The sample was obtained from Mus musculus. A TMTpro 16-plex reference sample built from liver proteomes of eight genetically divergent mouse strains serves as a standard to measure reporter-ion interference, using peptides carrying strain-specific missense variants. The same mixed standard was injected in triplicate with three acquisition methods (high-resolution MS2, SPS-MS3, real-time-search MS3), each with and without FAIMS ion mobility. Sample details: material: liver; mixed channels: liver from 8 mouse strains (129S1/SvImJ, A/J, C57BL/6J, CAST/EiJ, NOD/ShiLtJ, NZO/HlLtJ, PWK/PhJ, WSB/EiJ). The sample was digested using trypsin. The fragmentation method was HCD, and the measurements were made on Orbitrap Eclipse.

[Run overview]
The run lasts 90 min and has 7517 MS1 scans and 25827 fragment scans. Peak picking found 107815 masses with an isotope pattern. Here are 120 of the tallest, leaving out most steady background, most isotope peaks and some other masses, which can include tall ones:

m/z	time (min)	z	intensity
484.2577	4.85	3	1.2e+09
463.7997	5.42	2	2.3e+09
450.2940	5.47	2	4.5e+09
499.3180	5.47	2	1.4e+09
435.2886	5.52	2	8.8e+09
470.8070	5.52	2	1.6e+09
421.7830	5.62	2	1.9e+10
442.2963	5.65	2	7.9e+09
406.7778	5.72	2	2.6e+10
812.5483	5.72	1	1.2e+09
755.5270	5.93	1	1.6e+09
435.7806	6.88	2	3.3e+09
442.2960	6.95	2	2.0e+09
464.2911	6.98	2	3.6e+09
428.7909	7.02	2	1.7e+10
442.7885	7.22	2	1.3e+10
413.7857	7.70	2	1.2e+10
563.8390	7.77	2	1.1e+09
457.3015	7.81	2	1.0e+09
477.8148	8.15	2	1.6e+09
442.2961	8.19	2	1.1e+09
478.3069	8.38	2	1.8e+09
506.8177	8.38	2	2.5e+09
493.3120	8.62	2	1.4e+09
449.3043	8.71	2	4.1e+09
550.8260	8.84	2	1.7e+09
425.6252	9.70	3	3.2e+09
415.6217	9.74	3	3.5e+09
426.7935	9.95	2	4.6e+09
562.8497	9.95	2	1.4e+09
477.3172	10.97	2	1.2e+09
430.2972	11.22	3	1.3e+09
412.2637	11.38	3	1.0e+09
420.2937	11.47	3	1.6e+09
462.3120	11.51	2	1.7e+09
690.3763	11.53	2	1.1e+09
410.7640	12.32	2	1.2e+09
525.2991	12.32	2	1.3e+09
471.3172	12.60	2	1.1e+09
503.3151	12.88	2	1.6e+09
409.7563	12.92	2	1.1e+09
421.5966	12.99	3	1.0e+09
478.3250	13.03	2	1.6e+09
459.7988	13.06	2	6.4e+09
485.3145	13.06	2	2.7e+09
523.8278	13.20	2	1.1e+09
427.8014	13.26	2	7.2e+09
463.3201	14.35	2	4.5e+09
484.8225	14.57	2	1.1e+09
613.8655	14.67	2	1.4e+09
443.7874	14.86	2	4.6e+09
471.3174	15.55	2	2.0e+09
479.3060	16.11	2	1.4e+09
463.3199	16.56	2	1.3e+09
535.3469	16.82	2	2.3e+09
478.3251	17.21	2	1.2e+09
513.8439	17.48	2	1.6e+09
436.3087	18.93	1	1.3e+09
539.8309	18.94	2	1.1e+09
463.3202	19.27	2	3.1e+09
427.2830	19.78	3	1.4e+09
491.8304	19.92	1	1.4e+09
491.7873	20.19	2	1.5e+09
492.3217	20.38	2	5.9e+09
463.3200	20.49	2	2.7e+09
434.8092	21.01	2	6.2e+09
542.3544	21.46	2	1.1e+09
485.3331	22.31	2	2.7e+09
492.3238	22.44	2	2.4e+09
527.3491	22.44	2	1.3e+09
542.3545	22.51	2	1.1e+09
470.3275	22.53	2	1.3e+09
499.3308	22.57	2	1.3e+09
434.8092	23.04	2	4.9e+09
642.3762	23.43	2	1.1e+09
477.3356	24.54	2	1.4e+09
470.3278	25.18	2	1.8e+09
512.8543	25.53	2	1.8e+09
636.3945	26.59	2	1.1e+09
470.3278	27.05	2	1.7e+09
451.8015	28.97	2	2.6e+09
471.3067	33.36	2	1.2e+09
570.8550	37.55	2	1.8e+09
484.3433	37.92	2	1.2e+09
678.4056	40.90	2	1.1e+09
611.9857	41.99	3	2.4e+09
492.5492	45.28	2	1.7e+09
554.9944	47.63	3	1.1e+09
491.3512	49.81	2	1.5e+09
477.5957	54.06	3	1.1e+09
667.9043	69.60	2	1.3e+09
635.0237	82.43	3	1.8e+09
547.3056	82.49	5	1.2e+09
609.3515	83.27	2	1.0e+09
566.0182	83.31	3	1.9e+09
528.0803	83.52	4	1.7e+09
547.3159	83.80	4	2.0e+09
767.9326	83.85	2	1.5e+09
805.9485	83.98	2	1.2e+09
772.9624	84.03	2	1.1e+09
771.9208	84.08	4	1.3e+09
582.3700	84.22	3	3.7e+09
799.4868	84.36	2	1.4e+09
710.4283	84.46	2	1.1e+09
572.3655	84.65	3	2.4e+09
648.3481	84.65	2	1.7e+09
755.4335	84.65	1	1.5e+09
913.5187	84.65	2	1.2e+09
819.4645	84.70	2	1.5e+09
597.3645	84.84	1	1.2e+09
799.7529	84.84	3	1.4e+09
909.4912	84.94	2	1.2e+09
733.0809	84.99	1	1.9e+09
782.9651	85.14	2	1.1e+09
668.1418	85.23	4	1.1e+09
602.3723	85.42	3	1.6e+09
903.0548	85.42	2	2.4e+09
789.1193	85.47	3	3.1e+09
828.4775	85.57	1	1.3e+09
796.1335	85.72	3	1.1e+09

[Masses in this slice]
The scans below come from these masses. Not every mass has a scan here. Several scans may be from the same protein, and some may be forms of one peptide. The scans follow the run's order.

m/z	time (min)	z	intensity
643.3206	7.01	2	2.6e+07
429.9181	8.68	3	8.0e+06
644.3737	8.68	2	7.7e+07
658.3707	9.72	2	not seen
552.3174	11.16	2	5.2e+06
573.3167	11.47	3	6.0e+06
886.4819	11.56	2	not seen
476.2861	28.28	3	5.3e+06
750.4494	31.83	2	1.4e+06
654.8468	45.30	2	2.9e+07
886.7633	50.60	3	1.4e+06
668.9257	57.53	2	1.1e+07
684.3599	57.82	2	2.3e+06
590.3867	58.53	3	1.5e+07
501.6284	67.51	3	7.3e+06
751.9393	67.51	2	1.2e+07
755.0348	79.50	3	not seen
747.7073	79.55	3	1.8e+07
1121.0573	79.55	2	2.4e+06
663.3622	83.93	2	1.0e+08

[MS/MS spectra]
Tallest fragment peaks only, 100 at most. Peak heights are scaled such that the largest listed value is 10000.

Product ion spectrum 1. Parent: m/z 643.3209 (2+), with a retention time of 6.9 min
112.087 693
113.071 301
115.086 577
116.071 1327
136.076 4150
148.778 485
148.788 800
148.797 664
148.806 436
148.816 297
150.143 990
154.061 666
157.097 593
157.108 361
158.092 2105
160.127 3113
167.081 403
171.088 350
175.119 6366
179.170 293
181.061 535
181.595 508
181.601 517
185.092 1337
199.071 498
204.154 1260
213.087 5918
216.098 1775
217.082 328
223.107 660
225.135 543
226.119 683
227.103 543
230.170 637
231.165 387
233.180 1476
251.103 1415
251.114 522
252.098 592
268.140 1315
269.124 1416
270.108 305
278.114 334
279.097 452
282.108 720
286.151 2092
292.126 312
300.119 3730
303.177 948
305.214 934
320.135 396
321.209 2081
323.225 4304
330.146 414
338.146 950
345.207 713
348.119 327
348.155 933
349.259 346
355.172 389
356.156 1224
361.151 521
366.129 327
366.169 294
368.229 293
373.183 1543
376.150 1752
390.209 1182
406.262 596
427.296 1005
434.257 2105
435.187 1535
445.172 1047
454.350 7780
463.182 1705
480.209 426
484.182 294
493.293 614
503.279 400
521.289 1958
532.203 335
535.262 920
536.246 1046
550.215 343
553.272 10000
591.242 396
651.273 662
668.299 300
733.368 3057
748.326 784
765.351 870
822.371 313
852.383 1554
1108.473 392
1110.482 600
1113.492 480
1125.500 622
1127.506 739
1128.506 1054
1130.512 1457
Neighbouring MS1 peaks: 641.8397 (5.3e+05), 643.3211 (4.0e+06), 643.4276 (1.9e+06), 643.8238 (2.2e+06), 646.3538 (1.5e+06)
First choice: [TMTpro]-ESPDYSQR
ID confidence: near certain, 99%
Source protein: Cysteine sulfinic acid decarboxylase (Csad, Q9DBE0)
Ions assigned: 112.09 imm. R-17; 136.08 imm. Y; 157.11 y(1)-18; 158.09 y(1)-17; 175.12 y(1); 282.11 internal SPD-18; 286.15 y(2)-17; 300.12 internal SPD; 303.18 y(2); 305.21 intact tag; 348.12 internal DYS-18; 366.13 internal DYS; 373.18 y(3)-17; 376.15 internal PDY; 390.21 y(3); 406.26 a(1); 434.26 b(1); 463.18 internal SPDY; 493.29 a(2); 503.28 b(2)-18; 521.29 b(2); 535.26 y(4)-18; 536.25 y(4)-17; 553.27 y(4); 591.24 internal PDYSQ; 651.27 y(5)-17; 668.30 y(5); 733.37 b(4); 748.33 y(6)-17; 765.35 y(6); 852.38 y(7)

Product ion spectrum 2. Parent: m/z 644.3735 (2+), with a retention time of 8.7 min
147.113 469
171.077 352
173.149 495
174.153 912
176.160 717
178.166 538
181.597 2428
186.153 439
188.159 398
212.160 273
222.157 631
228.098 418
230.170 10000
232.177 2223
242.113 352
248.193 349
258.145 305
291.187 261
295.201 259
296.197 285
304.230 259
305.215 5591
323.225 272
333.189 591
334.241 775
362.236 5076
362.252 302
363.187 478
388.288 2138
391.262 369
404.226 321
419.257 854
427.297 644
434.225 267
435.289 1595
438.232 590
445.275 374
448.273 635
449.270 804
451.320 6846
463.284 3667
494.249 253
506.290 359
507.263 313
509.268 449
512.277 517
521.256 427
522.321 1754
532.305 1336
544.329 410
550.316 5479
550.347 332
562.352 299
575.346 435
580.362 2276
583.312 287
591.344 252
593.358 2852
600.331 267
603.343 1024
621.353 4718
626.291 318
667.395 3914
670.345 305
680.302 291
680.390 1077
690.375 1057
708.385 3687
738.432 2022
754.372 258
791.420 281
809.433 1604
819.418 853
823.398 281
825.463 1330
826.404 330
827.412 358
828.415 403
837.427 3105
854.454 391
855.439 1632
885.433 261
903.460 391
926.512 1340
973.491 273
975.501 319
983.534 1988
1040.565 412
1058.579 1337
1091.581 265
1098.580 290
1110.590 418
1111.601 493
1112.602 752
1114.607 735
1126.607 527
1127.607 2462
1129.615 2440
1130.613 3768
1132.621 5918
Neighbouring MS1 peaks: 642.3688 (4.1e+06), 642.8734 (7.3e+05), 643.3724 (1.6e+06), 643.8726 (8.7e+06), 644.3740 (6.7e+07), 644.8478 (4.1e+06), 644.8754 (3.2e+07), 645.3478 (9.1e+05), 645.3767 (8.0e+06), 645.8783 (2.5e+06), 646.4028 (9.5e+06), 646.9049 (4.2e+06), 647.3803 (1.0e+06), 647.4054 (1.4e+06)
First choice: [TMTpro]-GTSASEK[TMTpro]
ID confidence: near certain, 99%
Source protein: Cysteine sulfinic acid decarboxylase (Csad, Q9DBE0)
Ions assigned: 305.22 intact tag; 334.24 a(1); 362.24 b(1); 404.23 y(5)-18^2+; 435.29 a(2); 445.28 b(2)-18; 451.32 y(1); 463.28 b(2); 522.32 a(3); 532.31 b(3)-18; 550.32 b(3); 562.35 y(2)-18; 580.36 y(2); 593.36 a(4); 603.34 b(4)-18; 621.35 b(4); 667.40 y(3); 680.39 a(5); 690.38 b(5)-18; 708.39 b(5); 738.43 y(4); 809.43 a(6); 819.42 b(6)-18; 825.46 y(5); 837.43 b(6); 926.51 y(6)

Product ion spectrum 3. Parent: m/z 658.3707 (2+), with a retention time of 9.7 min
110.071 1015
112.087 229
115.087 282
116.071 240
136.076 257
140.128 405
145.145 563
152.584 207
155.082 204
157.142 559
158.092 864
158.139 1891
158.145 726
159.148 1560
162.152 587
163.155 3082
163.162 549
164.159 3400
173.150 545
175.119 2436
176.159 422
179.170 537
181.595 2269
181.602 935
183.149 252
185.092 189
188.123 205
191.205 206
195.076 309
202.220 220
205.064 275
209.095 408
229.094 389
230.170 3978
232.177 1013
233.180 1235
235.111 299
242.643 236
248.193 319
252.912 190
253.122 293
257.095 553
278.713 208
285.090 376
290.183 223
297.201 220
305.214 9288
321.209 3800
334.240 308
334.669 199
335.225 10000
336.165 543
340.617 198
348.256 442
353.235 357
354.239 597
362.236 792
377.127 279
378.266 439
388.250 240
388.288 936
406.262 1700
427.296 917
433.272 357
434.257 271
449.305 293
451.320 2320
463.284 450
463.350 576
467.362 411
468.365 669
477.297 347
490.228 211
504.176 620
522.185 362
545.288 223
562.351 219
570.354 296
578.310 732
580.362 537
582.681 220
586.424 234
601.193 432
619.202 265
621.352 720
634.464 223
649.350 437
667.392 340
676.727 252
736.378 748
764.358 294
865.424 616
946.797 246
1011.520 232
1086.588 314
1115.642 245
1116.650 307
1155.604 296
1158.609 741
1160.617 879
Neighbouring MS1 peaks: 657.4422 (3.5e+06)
First choice: [TMTpro]-GTS[Formyl]ASEK[TMTpro]
ID confidence: toss-up, 40%
Source protein: Cysteine sulfinic acid decarboxylase (Csad, Q9DBE0), if the peptide is right
Ions assigned: 305.21 intact tag; 334.24 a(1); 362.24 b(1); 451.32 y(1); 463.28 b(2); 562.35 y(2)-18; 578.31 b(3); 580.36 y(2); 621.35 a(4); 649.35 b(4); 667.39 y(3); 736.38 b(5); 865.42 b(6)

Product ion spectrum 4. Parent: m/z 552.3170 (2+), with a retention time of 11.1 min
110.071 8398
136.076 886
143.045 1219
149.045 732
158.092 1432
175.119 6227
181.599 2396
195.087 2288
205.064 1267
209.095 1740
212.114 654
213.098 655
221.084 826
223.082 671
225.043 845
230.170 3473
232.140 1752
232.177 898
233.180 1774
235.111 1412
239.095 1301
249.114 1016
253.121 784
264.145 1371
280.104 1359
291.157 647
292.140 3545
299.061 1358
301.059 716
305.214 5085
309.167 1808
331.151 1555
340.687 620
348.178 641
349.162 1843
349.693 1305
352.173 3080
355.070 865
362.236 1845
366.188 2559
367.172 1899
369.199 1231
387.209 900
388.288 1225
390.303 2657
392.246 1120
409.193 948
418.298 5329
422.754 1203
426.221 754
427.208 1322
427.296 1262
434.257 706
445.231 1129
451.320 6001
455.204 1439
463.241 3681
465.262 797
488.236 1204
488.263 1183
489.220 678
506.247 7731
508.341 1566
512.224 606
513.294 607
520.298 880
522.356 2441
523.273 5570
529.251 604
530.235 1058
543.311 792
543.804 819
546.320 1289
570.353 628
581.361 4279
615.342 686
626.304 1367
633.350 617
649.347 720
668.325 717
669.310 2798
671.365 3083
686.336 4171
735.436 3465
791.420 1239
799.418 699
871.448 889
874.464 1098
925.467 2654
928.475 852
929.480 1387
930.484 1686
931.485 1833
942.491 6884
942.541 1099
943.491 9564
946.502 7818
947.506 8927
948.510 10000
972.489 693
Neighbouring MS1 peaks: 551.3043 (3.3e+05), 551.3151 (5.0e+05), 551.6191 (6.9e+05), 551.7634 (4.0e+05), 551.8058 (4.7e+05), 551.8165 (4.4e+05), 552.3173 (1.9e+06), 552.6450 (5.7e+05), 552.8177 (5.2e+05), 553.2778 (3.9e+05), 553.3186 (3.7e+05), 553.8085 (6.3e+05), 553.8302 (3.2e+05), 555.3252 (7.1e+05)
First choice: [TMTpro]-IYPGHGR
ID confidence: near certain, 99%
Source protein: Large ribosomal subunit protein eL24 (Rpl24, Q8BP67)
Ions assigned: 110.07 imm. H; 136.08 imm. Y; 158.09 y(1)-17; 175.12 y(1); 232.14 y(2); 292.14 internal PGH; 305.21 intact tag; 349.16 internal PGHG; 352.17 y(3)-17; 369.20 y(3); 390.30 a(1); 409.19 y(4)-17; 418.30 b(1); 426.22 y(4); 455.20 internal YPGH; 465.26 b(6)^2+; 506.25 y(5)-17; 523.27 y(5); 543.31 precursor-18^2+; 543.80 precursor-17^2+; 581.36 b(2); 669.31 y(6)-17; 686.34 y(6); 735.44 b(4)

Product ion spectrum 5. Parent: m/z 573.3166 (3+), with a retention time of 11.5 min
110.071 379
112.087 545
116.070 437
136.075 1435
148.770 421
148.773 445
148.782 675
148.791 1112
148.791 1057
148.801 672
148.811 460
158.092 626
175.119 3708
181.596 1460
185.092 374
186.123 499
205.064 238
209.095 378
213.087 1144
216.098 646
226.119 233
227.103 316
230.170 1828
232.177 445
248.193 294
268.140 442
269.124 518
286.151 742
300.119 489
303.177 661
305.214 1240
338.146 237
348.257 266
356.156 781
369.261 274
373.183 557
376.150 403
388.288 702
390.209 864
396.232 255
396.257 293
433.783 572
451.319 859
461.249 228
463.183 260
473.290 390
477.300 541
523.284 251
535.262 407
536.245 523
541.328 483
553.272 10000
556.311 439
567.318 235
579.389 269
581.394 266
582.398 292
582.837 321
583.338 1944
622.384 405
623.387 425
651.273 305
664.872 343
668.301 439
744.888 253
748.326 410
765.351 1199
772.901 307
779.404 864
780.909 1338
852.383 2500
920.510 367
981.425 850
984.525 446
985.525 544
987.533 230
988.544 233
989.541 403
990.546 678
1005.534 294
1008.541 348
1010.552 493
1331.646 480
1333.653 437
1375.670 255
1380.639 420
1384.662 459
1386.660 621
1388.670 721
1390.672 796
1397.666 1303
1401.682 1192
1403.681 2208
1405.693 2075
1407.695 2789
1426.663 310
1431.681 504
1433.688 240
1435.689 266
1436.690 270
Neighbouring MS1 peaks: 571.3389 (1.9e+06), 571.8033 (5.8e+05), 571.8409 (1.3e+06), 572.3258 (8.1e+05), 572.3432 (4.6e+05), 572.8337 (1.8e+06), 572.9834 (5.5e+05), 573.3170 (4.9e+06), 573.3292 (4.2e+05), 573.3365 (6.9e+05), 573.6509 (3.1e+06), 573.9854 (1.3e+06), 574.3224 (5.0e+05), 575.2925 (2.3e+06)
Against scan 1, this peptide measures about 432.30 Da heavier. Recurring here: scan 1's y(1), y(2), y(3), y(4), y(5), y(6) and y(7).
First choice: [TMTpro]-K[TMTpro]ESPDYSQR
ID confidence: near certain, 99%
Source protein: Cysteine sulfinic acid decarboxylase (Csad, Q9DBE0)
Ions assigned: 112.09 imm. R-17; 136.08 imm. Y; 158.09 y(1)-17; 175.12 y(1); 286.15 y(2)-17; 300.12 internal SPD; 303.18 y(2); 305.21 intact tag; 369.26 b(1)^2+; 373.18 y(3)-17; 376.15 internal PDY; 390.21 y(3); 433.78 b(2)^2+; 463.18 internal SPDY; 477.30 b(3)^2+; 535.26 y(4)-18; 536.25 y(4)-17; 553.27 y(4); 567.32 precursor-18^3+; 583.34 b(5)^2+; 651.27 y(5)-17; 664.87 b(6)^2+; 668.30 y(5); 748.33 y(6)-17; 765.35 y(6); 852.38 y(7); 981.43 y(8)

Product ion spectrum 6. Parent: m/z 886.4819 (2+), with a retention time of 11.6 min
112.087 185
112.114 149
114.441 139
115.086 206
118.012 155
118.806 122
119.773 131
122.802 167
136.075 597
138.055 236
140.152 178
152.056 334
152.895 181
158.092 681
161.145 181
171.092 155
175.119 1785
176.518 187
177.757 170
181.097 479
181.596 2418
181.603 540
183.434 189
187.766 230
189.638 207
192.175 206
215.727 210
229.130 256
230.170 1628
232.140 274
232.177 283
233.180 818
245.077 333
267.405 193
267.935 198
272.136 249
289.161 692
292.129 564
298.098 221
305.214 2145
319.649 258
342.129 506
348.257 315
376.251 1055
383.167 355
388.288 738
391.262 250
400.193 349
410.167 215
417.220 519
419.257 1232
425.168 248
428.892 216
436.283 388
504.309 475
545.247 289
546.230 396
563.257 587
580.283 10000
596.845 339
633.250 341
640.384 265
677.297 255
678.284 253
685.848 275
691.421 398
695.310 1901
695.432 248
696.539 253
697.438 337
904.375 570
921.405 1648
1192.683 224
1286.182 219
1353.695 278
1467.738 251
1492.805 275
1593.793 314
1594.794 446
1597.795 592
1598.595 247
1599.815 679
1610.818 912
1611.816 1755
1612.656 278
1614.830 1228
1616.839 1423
First choice: [TMTpro]-NK[TMTpro]PEDYQGGR
ID confidence: near certain, 99%
Source protein: Protein disulfide-isomerase A6 (Pdia6, Q922R8)
Ions assigned: 112.09 imm. R-17; 136.08 imm. Y; 158.09 y(1)-17; 175.12 y(1); 232.14 y(2); 245.08 internal ED; 272.14 y(3)-17; 289.16 y(3); 292.13 internal YQ; 305.21 intact tag; 342.13 internal PED; 391.26 a(1); 400.19 y(4)-17; 417.22 y(4); 419.26 b(1); 563.26 y(5)-17; 580.28 y(5); 596.85 b(5)^2+; 633.25 internal PEDYQ; 677.30 y(6)-18; 678.28 y(6)-17; 695.31 y(6); 904.38 y(8)-17; 921.41 y(8); 1192.68 b(5); 1353.70 y(9)

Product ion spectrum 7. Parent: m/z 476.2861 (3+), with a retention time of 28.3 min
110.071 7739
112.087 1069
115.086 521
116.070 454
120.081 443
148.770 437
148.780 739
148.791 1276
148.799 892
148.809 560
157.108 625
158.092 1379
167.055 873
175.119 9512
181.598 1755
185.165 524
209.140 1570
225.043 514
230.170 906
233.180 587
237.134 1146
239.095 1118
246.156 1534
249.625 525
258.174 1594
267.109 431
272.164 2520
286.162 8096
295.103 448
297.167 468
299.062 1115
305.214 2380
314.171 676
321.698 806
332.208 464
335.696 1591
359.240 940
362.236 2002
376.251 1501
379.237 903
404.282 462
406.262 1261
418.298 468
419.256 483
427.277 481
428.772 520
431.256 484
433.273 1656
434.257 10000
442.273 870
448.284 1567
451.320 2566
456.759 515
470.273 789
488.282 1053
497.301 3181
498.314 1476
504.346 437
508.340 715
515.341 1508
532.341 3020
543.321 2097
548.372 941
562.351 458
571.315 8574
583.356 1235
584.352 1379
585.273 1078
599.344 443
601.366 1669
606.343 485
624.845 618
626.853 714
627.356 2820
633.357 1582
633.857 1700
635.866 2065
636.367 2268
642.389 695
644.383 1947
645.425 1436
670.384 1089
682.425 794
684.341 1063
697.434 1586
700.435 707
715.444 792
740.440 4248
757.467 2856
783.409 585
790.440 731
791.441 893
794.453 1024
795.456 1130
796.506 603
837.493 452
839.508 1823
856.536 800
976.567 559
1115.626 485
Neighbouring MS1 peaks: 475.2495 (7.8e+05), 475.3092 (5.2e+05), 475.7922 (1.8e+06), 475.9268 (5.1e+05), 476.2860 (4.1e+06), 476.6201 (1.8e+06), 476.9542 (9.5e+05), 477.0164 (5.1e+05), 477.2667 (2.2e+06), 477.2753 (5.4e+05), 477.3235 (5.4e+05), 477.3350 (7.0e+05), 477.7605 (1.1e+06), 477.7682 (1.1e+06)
First choice: [TMTpro]-EHVIEALRR
ID confidence: near certain, 99%
Source protein: Large ribosomal subunit protein uL16-like (Rpl10l, P86048) (or a close relative)
Ions assigned: 110.07 imm. H; 112.09 imm. R-17; 157.11 y(1)-18; 158.09 y(1)-17; 175.12 y(1); 209.14 internal HV-28; 237.13 internal HV; 258.17 y(4)^2+; 286.16 b(2)^2+; 305.21 intact tag; 314.17 internal IEA; 335.70 b(3)^2+; 379.24 y(6)^2+; 406.26 a(1); 427.28 y(3)-17; 428.77 y(7)^2+; 434.26 b(1); 456.76 b(5)^2+; 470.27 internal EALR; 497.30 y(8)^2+; 498.31 y(4)-17; 515.34 y(4); 543.32 a(2); 571.32 b(2); 627.36 y(5)-17; 642.39 a(3); 644.38 y(5); 670.38 b(3); 740.44 y(6)-17; 757.47 y(6); 839.51 y(7)-17; 856.54 y(7); 976.57 y(8)-17

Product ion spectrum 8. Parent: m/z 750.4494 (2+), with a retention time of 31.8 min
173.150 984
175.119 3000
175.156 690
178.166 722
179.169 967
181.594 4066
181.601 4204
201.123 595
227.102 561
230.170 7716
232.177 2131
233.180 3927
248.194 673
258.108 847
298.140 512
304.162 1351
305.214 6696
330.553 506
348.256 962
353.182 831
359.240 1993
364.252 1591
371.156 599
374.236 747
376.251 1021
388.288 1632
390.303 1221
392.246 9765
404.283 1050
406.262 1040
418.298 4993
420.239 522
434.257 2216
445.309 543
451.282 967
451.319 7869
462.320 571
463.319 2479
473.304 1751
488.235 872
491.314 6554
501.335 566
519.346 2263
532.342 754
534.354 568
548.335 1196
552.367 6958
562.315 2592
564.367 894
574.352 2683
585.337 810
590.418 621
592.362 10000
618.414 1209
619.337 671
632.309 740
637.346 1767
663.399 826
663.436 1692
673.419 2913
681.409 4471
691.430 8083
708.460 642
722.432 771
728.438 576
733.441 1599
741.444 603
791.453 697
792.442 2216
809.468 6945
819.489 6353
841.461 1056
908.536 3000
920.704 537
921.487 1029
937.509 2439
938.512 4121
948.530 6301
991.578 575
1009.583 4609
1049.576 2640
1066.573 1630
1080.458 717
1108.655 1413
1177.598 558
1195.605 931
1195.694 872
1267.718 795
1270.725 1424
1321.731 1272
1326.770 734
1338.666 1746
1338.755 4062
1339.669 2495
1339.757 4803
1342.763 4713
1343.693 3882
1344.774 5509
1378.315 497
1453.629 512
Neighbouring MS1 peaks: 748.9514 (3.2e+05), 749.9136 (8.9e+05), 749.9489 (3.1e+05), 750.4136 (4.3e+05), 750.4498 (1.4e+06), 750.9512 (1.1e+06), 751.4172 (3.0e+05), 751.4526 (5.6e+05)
First choice: [TMTpro]-SVTVQETK[TMTpro]
ID confidence: near certain, 99%
Source protein: Kininogen-1 (Kng1, O08677)
Ions assigned: 201.12 internal VT; 258.11 internal QE; 305.21 intact tag; 364.25 a(1); 392.25 b(1); 451.32 y(1); 463.32 a(2); 473.30 b(2)-18; 491.31 b(2); 534.35 y(2)-18; 552.37 y(2); 564.37 a(3); 574.35 b(3)-18; 592.36 b(3); 663.40 y(3)-18; 663.44 a(4); 673.42 b(4)-18; 681.41 y(3); 691.43 b(4); 741.44 precursor-18^2+; 791.45 y(4)-18; 792.44 y(4)-17; 809.47 y(4); 819.49 b(5); 908.54 y(5); 948.53 b(6); 991.58 y(6)-18; 1009.58 y(6); 1049.58 b(7); 1108.66 y(7)

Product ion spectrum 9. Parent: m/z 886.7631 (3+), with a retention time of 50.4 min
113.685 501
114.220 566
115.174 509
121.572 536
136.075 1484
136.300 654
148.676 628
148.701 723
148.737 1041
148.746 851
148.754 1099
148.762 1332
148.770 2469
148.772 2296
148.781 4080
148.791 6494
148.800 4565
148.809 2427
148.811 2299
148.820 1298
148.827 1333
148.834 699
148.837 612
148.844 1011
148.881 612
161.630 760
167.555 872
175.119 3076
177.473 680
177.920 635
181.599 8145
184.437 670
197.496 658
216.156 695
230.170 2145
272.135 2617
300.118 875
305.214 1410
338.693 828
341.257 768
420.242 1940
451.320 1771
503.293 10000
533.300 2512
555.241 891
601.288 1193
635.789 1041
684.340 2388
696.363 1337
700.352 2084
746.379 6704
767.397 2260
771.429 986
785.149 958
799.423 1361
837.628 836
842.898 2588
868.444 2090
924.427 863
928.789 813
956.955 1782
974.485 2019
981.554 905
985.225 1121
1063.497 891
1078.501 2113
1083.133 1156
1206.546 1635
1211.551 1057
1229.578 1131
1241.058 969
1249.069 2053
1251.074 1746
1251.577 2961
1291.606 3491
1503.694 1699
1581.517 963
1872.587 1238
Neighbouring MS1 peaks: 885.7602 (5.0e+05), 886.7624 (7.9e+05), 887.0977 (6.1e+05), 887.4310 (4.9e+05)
First choice: [TMTpro]-NNYATMRPDSTEIDQDTINR
ID confidence: near certain, 99%
Source protein: Collagen alpha-2(VI) chain (Col6a2, Q02788)
Ions assigned: 136.08 imm. Y; 175.12 y(1); 272.14 y(2)-17; 300.12 internal PDS; 305.21 intact tag; 503.29 y(4); 533.30 b(2); 601.29 y(5)-17; 684.34 b(9)^2+; 696.36 b(3); 746.38 y(6); 767.40 b(4); 842.90 b(12)^2+; 868.44 b(5); 956.96 b(14)^2+; 974.49 y(8); 1063.50 y(18)^2+; 1078.50 b(16)^2+; 1291.61 y(11); 1503.69 y(13)

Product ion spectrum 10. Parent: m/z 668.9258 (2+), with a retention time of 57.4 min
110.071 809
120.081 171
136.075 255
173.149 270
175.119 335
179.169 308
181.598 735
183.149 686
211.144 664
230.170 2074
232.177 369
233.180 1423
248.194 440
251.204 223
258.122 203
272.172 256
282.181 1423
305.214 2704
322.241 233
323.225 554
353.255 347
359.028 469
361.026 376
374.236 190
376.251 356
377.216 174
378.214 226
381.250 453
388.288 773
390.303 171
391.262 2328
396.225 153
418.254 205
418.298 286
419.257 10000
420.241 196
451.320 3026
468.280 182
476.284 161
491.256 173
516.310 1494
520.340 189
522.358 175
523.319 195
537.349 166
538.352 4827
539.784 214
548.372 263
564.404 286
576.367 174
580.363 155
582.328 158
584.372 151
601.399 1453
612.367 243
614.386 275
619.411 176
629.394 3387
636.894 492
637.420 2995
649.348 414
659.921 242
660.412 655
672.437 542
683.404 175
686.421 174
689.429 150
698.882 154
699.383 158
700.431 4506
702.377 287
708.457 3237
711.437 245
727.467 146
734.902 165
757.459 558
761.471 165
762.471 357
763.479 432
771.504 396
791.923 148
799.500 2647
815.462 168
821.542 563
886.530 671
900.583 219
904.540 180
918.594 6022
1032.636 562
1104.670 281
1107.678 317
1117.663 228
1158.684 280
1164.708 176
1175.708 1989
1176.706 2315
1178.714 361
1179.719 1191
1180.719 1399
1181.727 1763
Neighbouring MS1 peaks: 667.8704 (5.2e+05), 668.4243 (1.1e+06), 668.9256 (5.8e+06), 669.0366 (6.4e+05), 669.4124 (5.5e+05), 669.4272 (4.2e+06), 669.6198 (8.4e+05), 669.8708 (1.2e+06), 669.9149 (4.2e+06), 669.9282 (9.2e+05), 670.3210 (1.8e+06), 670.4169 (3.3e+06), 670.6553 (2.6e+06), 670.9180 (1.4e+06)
First choice: [TMTpro]-NPLAVSK[TMTpro]
ID confidence: near certain, 99%
Source protein: 2-Hydroxyacid oxidase 1 (Hao1, Q9WU19)
Ions assigned: 183.15 internal PL-28; 211.14 internal PL; 282.18 internal PLA; 305.21 intact tag; 381.25 internal PLAV; 391.26 a(1); 419.26 b(1); 451.32 y(1); 468.28 internal PLAVS; 516.31 b(2); 520.34 y(2)-18; 538.35 y(2); 601.40 a(3); 612.37 b(3)-17; 619.41 y(3)-18; 629.39 b(3); 637.42 y(3); 659.92 precursor-18^2+; 660.41 precursor-17^2+; 672.44 a(4); 683.40 b(4)-17; 700.43 b(4); 708.46 y(4); 771.50 a(5); 799.50 b(5); 821.54 y(5); 886.53 b(6); 900.58 y(6)-18; 918.59 y(6)

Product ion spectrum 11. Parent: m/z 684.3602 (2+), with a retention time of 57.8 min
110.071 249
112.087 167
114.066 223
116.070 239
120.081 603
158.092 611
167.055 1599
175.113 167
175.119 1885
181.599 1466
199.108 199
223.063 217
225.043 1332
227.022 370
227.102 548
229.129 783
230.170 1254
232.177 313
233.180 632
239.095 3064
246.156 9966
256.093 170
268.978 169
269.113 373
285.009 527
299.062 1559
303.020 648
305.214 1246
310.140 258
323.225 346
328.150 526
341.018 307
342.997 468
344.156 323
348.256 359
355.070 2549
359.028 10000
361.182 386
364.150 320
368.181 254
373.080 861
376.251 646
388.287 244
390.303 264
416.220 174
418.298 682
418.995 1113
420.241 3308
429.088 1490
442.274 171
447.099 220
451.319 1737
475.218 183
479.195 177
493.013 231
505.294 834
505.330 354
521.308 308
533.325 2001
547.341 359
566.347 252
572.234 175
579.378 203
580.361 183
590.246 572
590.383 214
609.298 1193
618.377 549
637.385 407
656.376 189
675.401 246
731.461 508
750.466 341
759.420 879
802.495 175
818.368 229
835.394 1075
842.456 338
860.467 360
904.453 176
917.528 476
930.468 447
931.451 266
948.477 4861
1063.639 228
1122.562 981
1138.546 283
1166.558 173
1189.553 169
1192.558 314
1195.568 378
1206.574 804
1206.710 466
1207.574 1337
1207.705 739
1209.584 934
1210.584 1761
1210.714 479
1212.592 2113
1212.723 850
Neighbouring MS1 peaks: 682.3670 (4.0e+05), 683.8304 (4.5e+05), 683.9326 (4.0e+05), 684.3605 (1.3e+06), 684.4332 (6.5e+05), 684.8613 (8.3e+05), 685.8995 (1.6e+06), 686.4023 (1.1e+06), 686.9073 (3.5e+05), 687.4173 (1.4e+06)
First choice: [TMTpro]-DLPETFDAR
ID confidence: near certain, 99%
Source protein: Cathepsin B (Ctsb, P10605)
Ions assigned: 112.09 imm. R-17; 120.08 imm. F; 158.09 y(1)-17; 175.12 y(1); 229.13 y(2)-17; 246.16 y(2); 305.21 intact tag; 310.14 internal PET-18; 328.15 internal PET; 344.16 y(3)-17; 361.18 y(3); 364.15 internal TFD; 420.24 b(1); 475.22 internal PETF; 505.33 a(2); 533.33 b(2); 590.25 internal PETFD; 609.30 y(5); 759.42 b(4); 818.37 y(7)-17; 835.39 y(7); 842.46 b(5)-18; 860.47 b(5); 930.47 y(8)-18; 931.45 y(8)-17; 948.48 y(8); 1122.56 b(7)

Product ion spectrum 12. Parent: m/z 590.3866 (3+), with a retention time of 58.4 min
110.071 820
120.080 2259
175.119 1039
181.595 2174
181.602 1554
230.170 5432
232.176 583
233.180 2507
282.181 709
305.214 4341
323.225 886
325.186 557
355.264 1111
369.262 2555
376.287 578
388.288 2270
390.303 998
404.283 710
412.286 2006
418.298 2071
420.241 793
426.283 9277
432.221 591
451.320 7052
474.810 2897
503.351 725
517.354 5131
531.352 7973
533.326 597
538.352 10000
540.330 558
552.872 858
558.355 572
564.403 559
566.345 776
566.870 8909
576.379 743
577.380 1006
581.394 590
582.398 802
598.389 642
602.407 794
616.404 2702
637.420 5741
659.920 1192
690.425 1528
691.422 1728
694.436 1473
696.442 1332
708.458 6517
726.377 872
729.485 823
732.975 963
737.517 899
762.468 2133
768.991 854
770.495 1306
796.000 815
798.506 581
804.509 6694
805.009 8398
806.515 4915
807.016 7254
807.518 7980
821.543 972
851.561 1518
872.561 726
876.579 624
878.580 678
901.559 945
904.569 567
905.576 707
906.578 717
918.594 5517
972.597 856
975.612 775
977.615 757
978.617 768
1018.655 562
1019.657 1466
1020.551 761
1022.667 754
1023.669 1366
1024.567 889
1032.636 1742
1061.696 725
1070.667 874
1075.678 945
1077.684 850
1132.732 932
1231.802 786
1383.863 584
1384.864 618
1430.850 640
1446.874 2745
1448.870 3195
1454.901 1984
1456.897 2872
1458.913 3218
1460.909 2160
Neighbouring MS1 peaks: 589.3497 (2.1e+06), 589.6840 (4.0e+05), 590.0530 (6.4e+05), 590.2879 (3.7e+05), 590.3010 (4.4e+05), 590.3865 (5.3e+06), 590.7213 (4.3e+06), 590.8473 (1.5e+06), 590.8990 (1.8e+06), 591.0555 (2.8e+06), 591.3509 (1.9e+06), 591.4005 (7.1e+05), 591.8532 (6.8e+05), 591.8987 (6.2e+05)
Against scan 10, this peptide measures about 432.30 Da heavier. The peaks in common include that scan's y(1), y(2), y(3), y(4), y(5) and y(6). Shifted by that mass: that scan's b(1) to 851.56 (b(2) here), b(3) to 1061.70 (b(4) here), b(4) to 1132.73 (b(5) here), b(5) to 1231.80 (b(6) here).
First choice: [TMTpro]-K[TMTpro]NPLAVSK[TMTpro]
ID confidence: near certain, 99%
Source protein: 2-Hydroxyacid oxidase 1 (Hao1, Q9WU19)
Ions assigned: 282.18 internal PLA; 305.21 intact tag; 325.19 internal NPL; 369.26 b(1)^2+; 426.28 b(2)^2+; 451.32 y(1); 474.81 b(3)^2+; 531.35 b(4)^2+; 538.35 y(2); 558.36 b(5)-17^2+; 566.87 b(5)^2+; 616.40 b(6)^2+; 637.42 y(3); 659.92 b(7)^2+; 708.46 y(4); 737.52 b(1); 804.51 y(5)-17; 821.54 y(5); 851.56 b(2); 918.59 y(6); 1032.64 y(7); 1061.70 b(4); 1132.73 b(5); 1231.80 b(6)

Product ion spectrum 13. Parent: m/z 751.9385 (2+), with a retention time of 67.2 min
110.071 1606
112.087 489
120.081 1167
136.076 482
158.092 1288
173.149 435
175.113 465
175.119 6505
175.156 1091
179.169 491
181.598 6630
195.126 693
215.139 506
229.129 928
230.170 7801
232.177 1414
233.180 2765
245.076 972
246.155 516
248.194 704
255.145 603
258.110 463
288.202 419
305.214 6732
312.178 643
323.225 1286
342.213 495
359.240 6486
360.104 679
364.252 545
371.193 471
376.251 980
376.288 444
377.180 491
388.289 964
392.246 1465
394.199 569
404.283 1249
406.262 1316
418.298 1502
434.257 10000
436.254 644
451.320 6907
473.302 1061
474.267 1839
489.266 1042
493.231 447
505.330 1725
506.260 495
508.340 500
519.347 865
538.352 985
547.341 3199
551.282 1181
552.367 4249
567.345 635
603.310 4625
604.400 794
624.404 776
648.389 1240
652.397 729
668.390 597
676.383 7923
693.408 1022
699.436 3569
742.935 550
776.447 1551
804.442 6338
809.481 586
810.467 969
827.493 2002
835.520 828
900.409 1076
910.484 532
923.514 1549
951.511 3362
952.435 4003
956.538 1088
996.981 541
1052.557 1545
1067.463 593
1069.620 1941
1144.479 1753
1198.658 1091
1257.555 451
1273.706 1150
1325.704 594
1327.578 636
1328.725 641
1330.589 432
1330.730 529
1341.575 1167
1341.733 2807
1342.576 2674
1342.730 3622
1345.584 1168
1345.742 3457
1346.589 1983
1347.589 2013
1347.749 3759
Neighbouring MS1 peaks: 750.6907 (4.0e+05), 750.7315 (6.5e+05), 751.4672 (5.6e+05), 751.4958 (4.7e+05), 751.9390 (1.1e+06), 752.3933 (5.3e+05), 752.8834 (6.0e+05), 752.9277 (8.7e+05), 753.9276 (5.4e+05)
First choice: [TMTpro]-ELEQFTK[TMTpro]
ID confidence: near certain, 99%
Source protein: NADH dehydrogenase [ubiquinone] 1 beta subcomplex subunit 10 (Ndufb10, Q9DCS9)
Ions assigned: 120.08 imm. F; 305.21 intact tag; 371.19 internal LEQ; 377.18 internal QFT; 406.26 a(1); 434.26 b(1); 451.32 y(1); 519.35 a(2); 547.34 b(2); 552.37 y(2); 648.39 a(3); 676.38 b(3); 699.44 y(3); 742.94 precursor-18^2+; 776.45 a(4); 804.44 b(4); 809.48 y(4)-18; 810.47 y(4)-17; 827.49 y(4); 923.51 a(5); 951.51 b(5); 956.54 y(5); 1052.56 b(6); 1069.62 y(6)

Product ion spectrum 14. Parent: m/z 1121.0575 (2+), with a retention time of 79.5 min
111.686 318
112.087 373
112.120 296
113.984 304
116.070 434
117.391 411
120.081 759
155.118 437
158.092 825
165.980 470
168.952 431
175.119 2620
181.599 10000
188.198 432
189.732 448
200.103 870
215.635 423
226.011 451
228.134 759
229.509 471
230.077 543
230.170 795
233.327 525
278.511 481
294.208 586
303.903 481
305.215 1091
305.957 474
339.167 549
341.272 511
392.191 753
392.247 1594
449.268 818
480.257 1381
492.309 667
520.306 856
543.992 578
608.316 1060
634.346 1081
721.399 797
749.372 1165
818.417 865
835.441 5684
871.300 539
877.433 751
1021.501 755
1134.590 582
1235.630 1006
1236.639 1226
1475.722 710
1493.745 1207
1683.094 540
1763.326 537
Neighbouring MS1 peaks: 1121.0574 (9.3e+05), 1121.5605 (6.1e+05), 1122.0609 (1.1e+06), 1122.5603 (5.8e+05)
First choice: [TMTpro]-SGANDQETLADNIQAFSR
ID confidence: near certain, 99%
Source protein: 2-Hydroxyacid oxidase 1 (Hao1, Q9WU19)
Ions assigned: 112.09 imm. R-17; 120.08 imm. F; 158.09 y(1)-17; 175.12 y(1); 200.10 internal QA; 228.13 internal NI; 230.08 internal ND; 305.22 intact tag; 392.19 y(3)-17; 392.25 b(1); 449.27 b(2); 480.26 y(4); 492.31 a(3); 520.31 b(3); 608.32 y(5); 634.35 b(4); 721.40 y(6); 749.37 b(5); 818.42 y(7)-17; 835.44 y(7); 877.43 b(6); 1021.50 y(9); 1134.59 y(10); 1235.63 y(11); 1236.64 y(11) isotope; 1475.72 y(13)-17

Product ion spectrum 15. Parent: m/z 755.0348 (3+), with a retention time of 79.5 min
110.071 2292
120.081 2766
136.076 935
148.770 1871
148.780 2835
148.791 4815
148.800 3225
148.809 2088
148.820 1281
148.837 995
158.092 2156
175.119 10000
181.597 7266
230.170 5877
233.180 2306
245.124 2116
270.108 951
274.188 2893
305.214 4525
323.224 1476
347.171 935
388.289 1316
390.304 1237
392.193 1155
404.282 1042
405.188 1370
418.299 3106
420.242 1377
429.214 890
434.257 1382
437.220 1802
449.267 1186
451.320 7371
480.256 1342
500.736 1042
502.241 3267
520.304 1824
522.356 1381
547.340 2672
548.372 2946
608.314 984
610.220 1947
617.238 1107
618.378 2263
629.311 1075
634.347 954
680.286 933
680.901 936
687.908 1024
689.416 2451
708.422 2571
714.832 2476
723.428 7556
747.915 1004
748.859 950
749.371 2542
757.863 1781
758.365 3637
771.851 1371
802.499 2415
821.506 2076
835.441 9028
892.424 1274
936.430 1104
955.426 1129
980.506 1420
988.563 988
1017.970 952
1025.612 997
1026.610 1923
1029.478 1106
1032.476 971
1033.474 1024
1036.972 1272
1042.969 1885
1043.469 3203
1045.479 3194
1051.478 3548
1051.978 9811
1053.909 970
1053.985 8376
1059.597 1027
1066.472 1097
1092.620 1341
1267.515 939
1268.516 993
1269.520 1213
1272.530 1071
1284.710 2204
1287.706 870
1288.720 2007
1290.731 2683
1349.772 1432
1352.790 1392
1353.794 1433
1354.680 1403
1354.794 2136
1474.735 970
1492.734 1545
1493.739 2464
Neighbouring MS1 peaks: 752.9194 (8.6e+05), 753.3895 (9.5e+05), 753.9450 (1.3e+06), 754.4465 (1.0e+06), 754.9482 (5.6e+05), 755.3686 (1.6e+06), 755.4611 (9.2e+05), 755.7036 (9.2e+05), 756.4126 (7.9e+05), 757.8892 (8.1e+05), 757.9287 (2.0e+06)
Relative to scan 14, the neutral mass is about 21.98 Da heavier. Shared peaks include that scan's b(2), b(3), b(4), b(5), y(1), y(4), y(5) and y(7).
First choice: [TMTpro]-SGANDQETLADNIQAFSR, carrying a sodium ion in place of a proton (+21.982 Da) at an undetermined site
ID confidence: very likely, 90%
Source protein: 2-Hydroxyacid oxidase 1 (Hao1, Q9WU19)
Ions assigned: 120.08 imm. F; 158.09 y(1)-17; 175.12 y(1); 245.12 y(2)-17; 305.21 intact tag; 347.17 internal QAF; 392.19 y(3)-17; 449.27 b(2); 480.26 y(4); 520.30 b(3); 608.31 y(5); 629.31 y(11)^2+; 634.35 b(4); 748.86 y(13)-18^2+; 749.37 b(5); 757.86 y(13)^2+; 835.44 y(7); 936.43 y(17)^2+; 955.43 y(8)-17

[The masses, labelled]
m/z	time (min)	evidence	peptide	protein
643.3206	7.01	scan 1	[TMTpro]-ESPDYSQR	Csad
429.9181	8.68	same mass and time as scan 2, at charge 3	[TMTpro]-GTSASEK[TMTpro]	Csad
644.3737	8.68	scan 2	[TMTpro]-GTSASEK[TMTpro]	Csad
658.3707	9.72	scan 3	[TMTpro]-GTS[Formyl]ASEK[TMTpro] (only a guess)	Csad, if the peptide is right
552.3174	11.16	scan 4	[TMTpro]-IYPGHGR	Rpl24
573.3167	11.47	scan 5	[TMTpro]-K[TMTpro]ESPDYSQR	Csad
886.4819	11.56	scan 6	[TMTpro]-NK[TMTpro]PEDYQGGR	Pdia6
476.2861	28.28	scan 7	[TMTpro]-EHVIEALRR	Rpl10l (or a close relative)
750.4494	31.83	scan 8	[TMTpro]-SVTVQETK[TMTpro]	Kng1
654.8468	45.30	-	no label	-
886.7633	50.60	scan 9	[TMTpro]-NNYATMRPDSTEIDQDTINR	Col6a2
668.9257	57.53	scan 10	[TMTpro]-NPLAVSK[TMTpro]	Hao1
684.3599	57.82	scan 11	[TMTpro]-DLPETFDAR	Ctsb
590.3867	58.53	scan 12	[TMTpro]-K[TMTpro]NPLAVSK[TMTpro]	Hao1
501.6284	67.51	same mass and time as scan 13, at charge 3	[TMTpro]-ELEQFTK[TMTpro]	Ndufb10
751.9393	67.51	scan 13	[TMTpro]-ELEQFTK[TMTpro]	Ndufb10
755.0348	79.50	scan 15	[TMTpro]-SGANDQETLADNIQAFSR plus a sodium ion in place of a proton (+21.982 Da), site not determined	Hao1
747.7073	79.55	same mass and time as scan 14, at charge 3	[TMTpro]-SGANDQETLADNIQAFSR	Hao1
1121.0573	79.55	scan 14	[TMTpro]-SGANDQETLADNIQAFSR	Hao1
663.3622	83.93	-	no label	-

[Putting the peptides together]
- Scans 1, 2 and 5: 3 peptides of Cysteine sulfinic acid decarboxylase (Csad, Q9DBE0). These scans cover residues 36-42 and 425-433 of its 493 residues. Scan 3 may belong here too.
- Scans 10, 12, 14 and 15: 3 peptides of 2-Hydroxyacid oxidase 1 (Hao1, Q9WU19). These scans cover residues 29-46 and 362-369 of its 370 residues.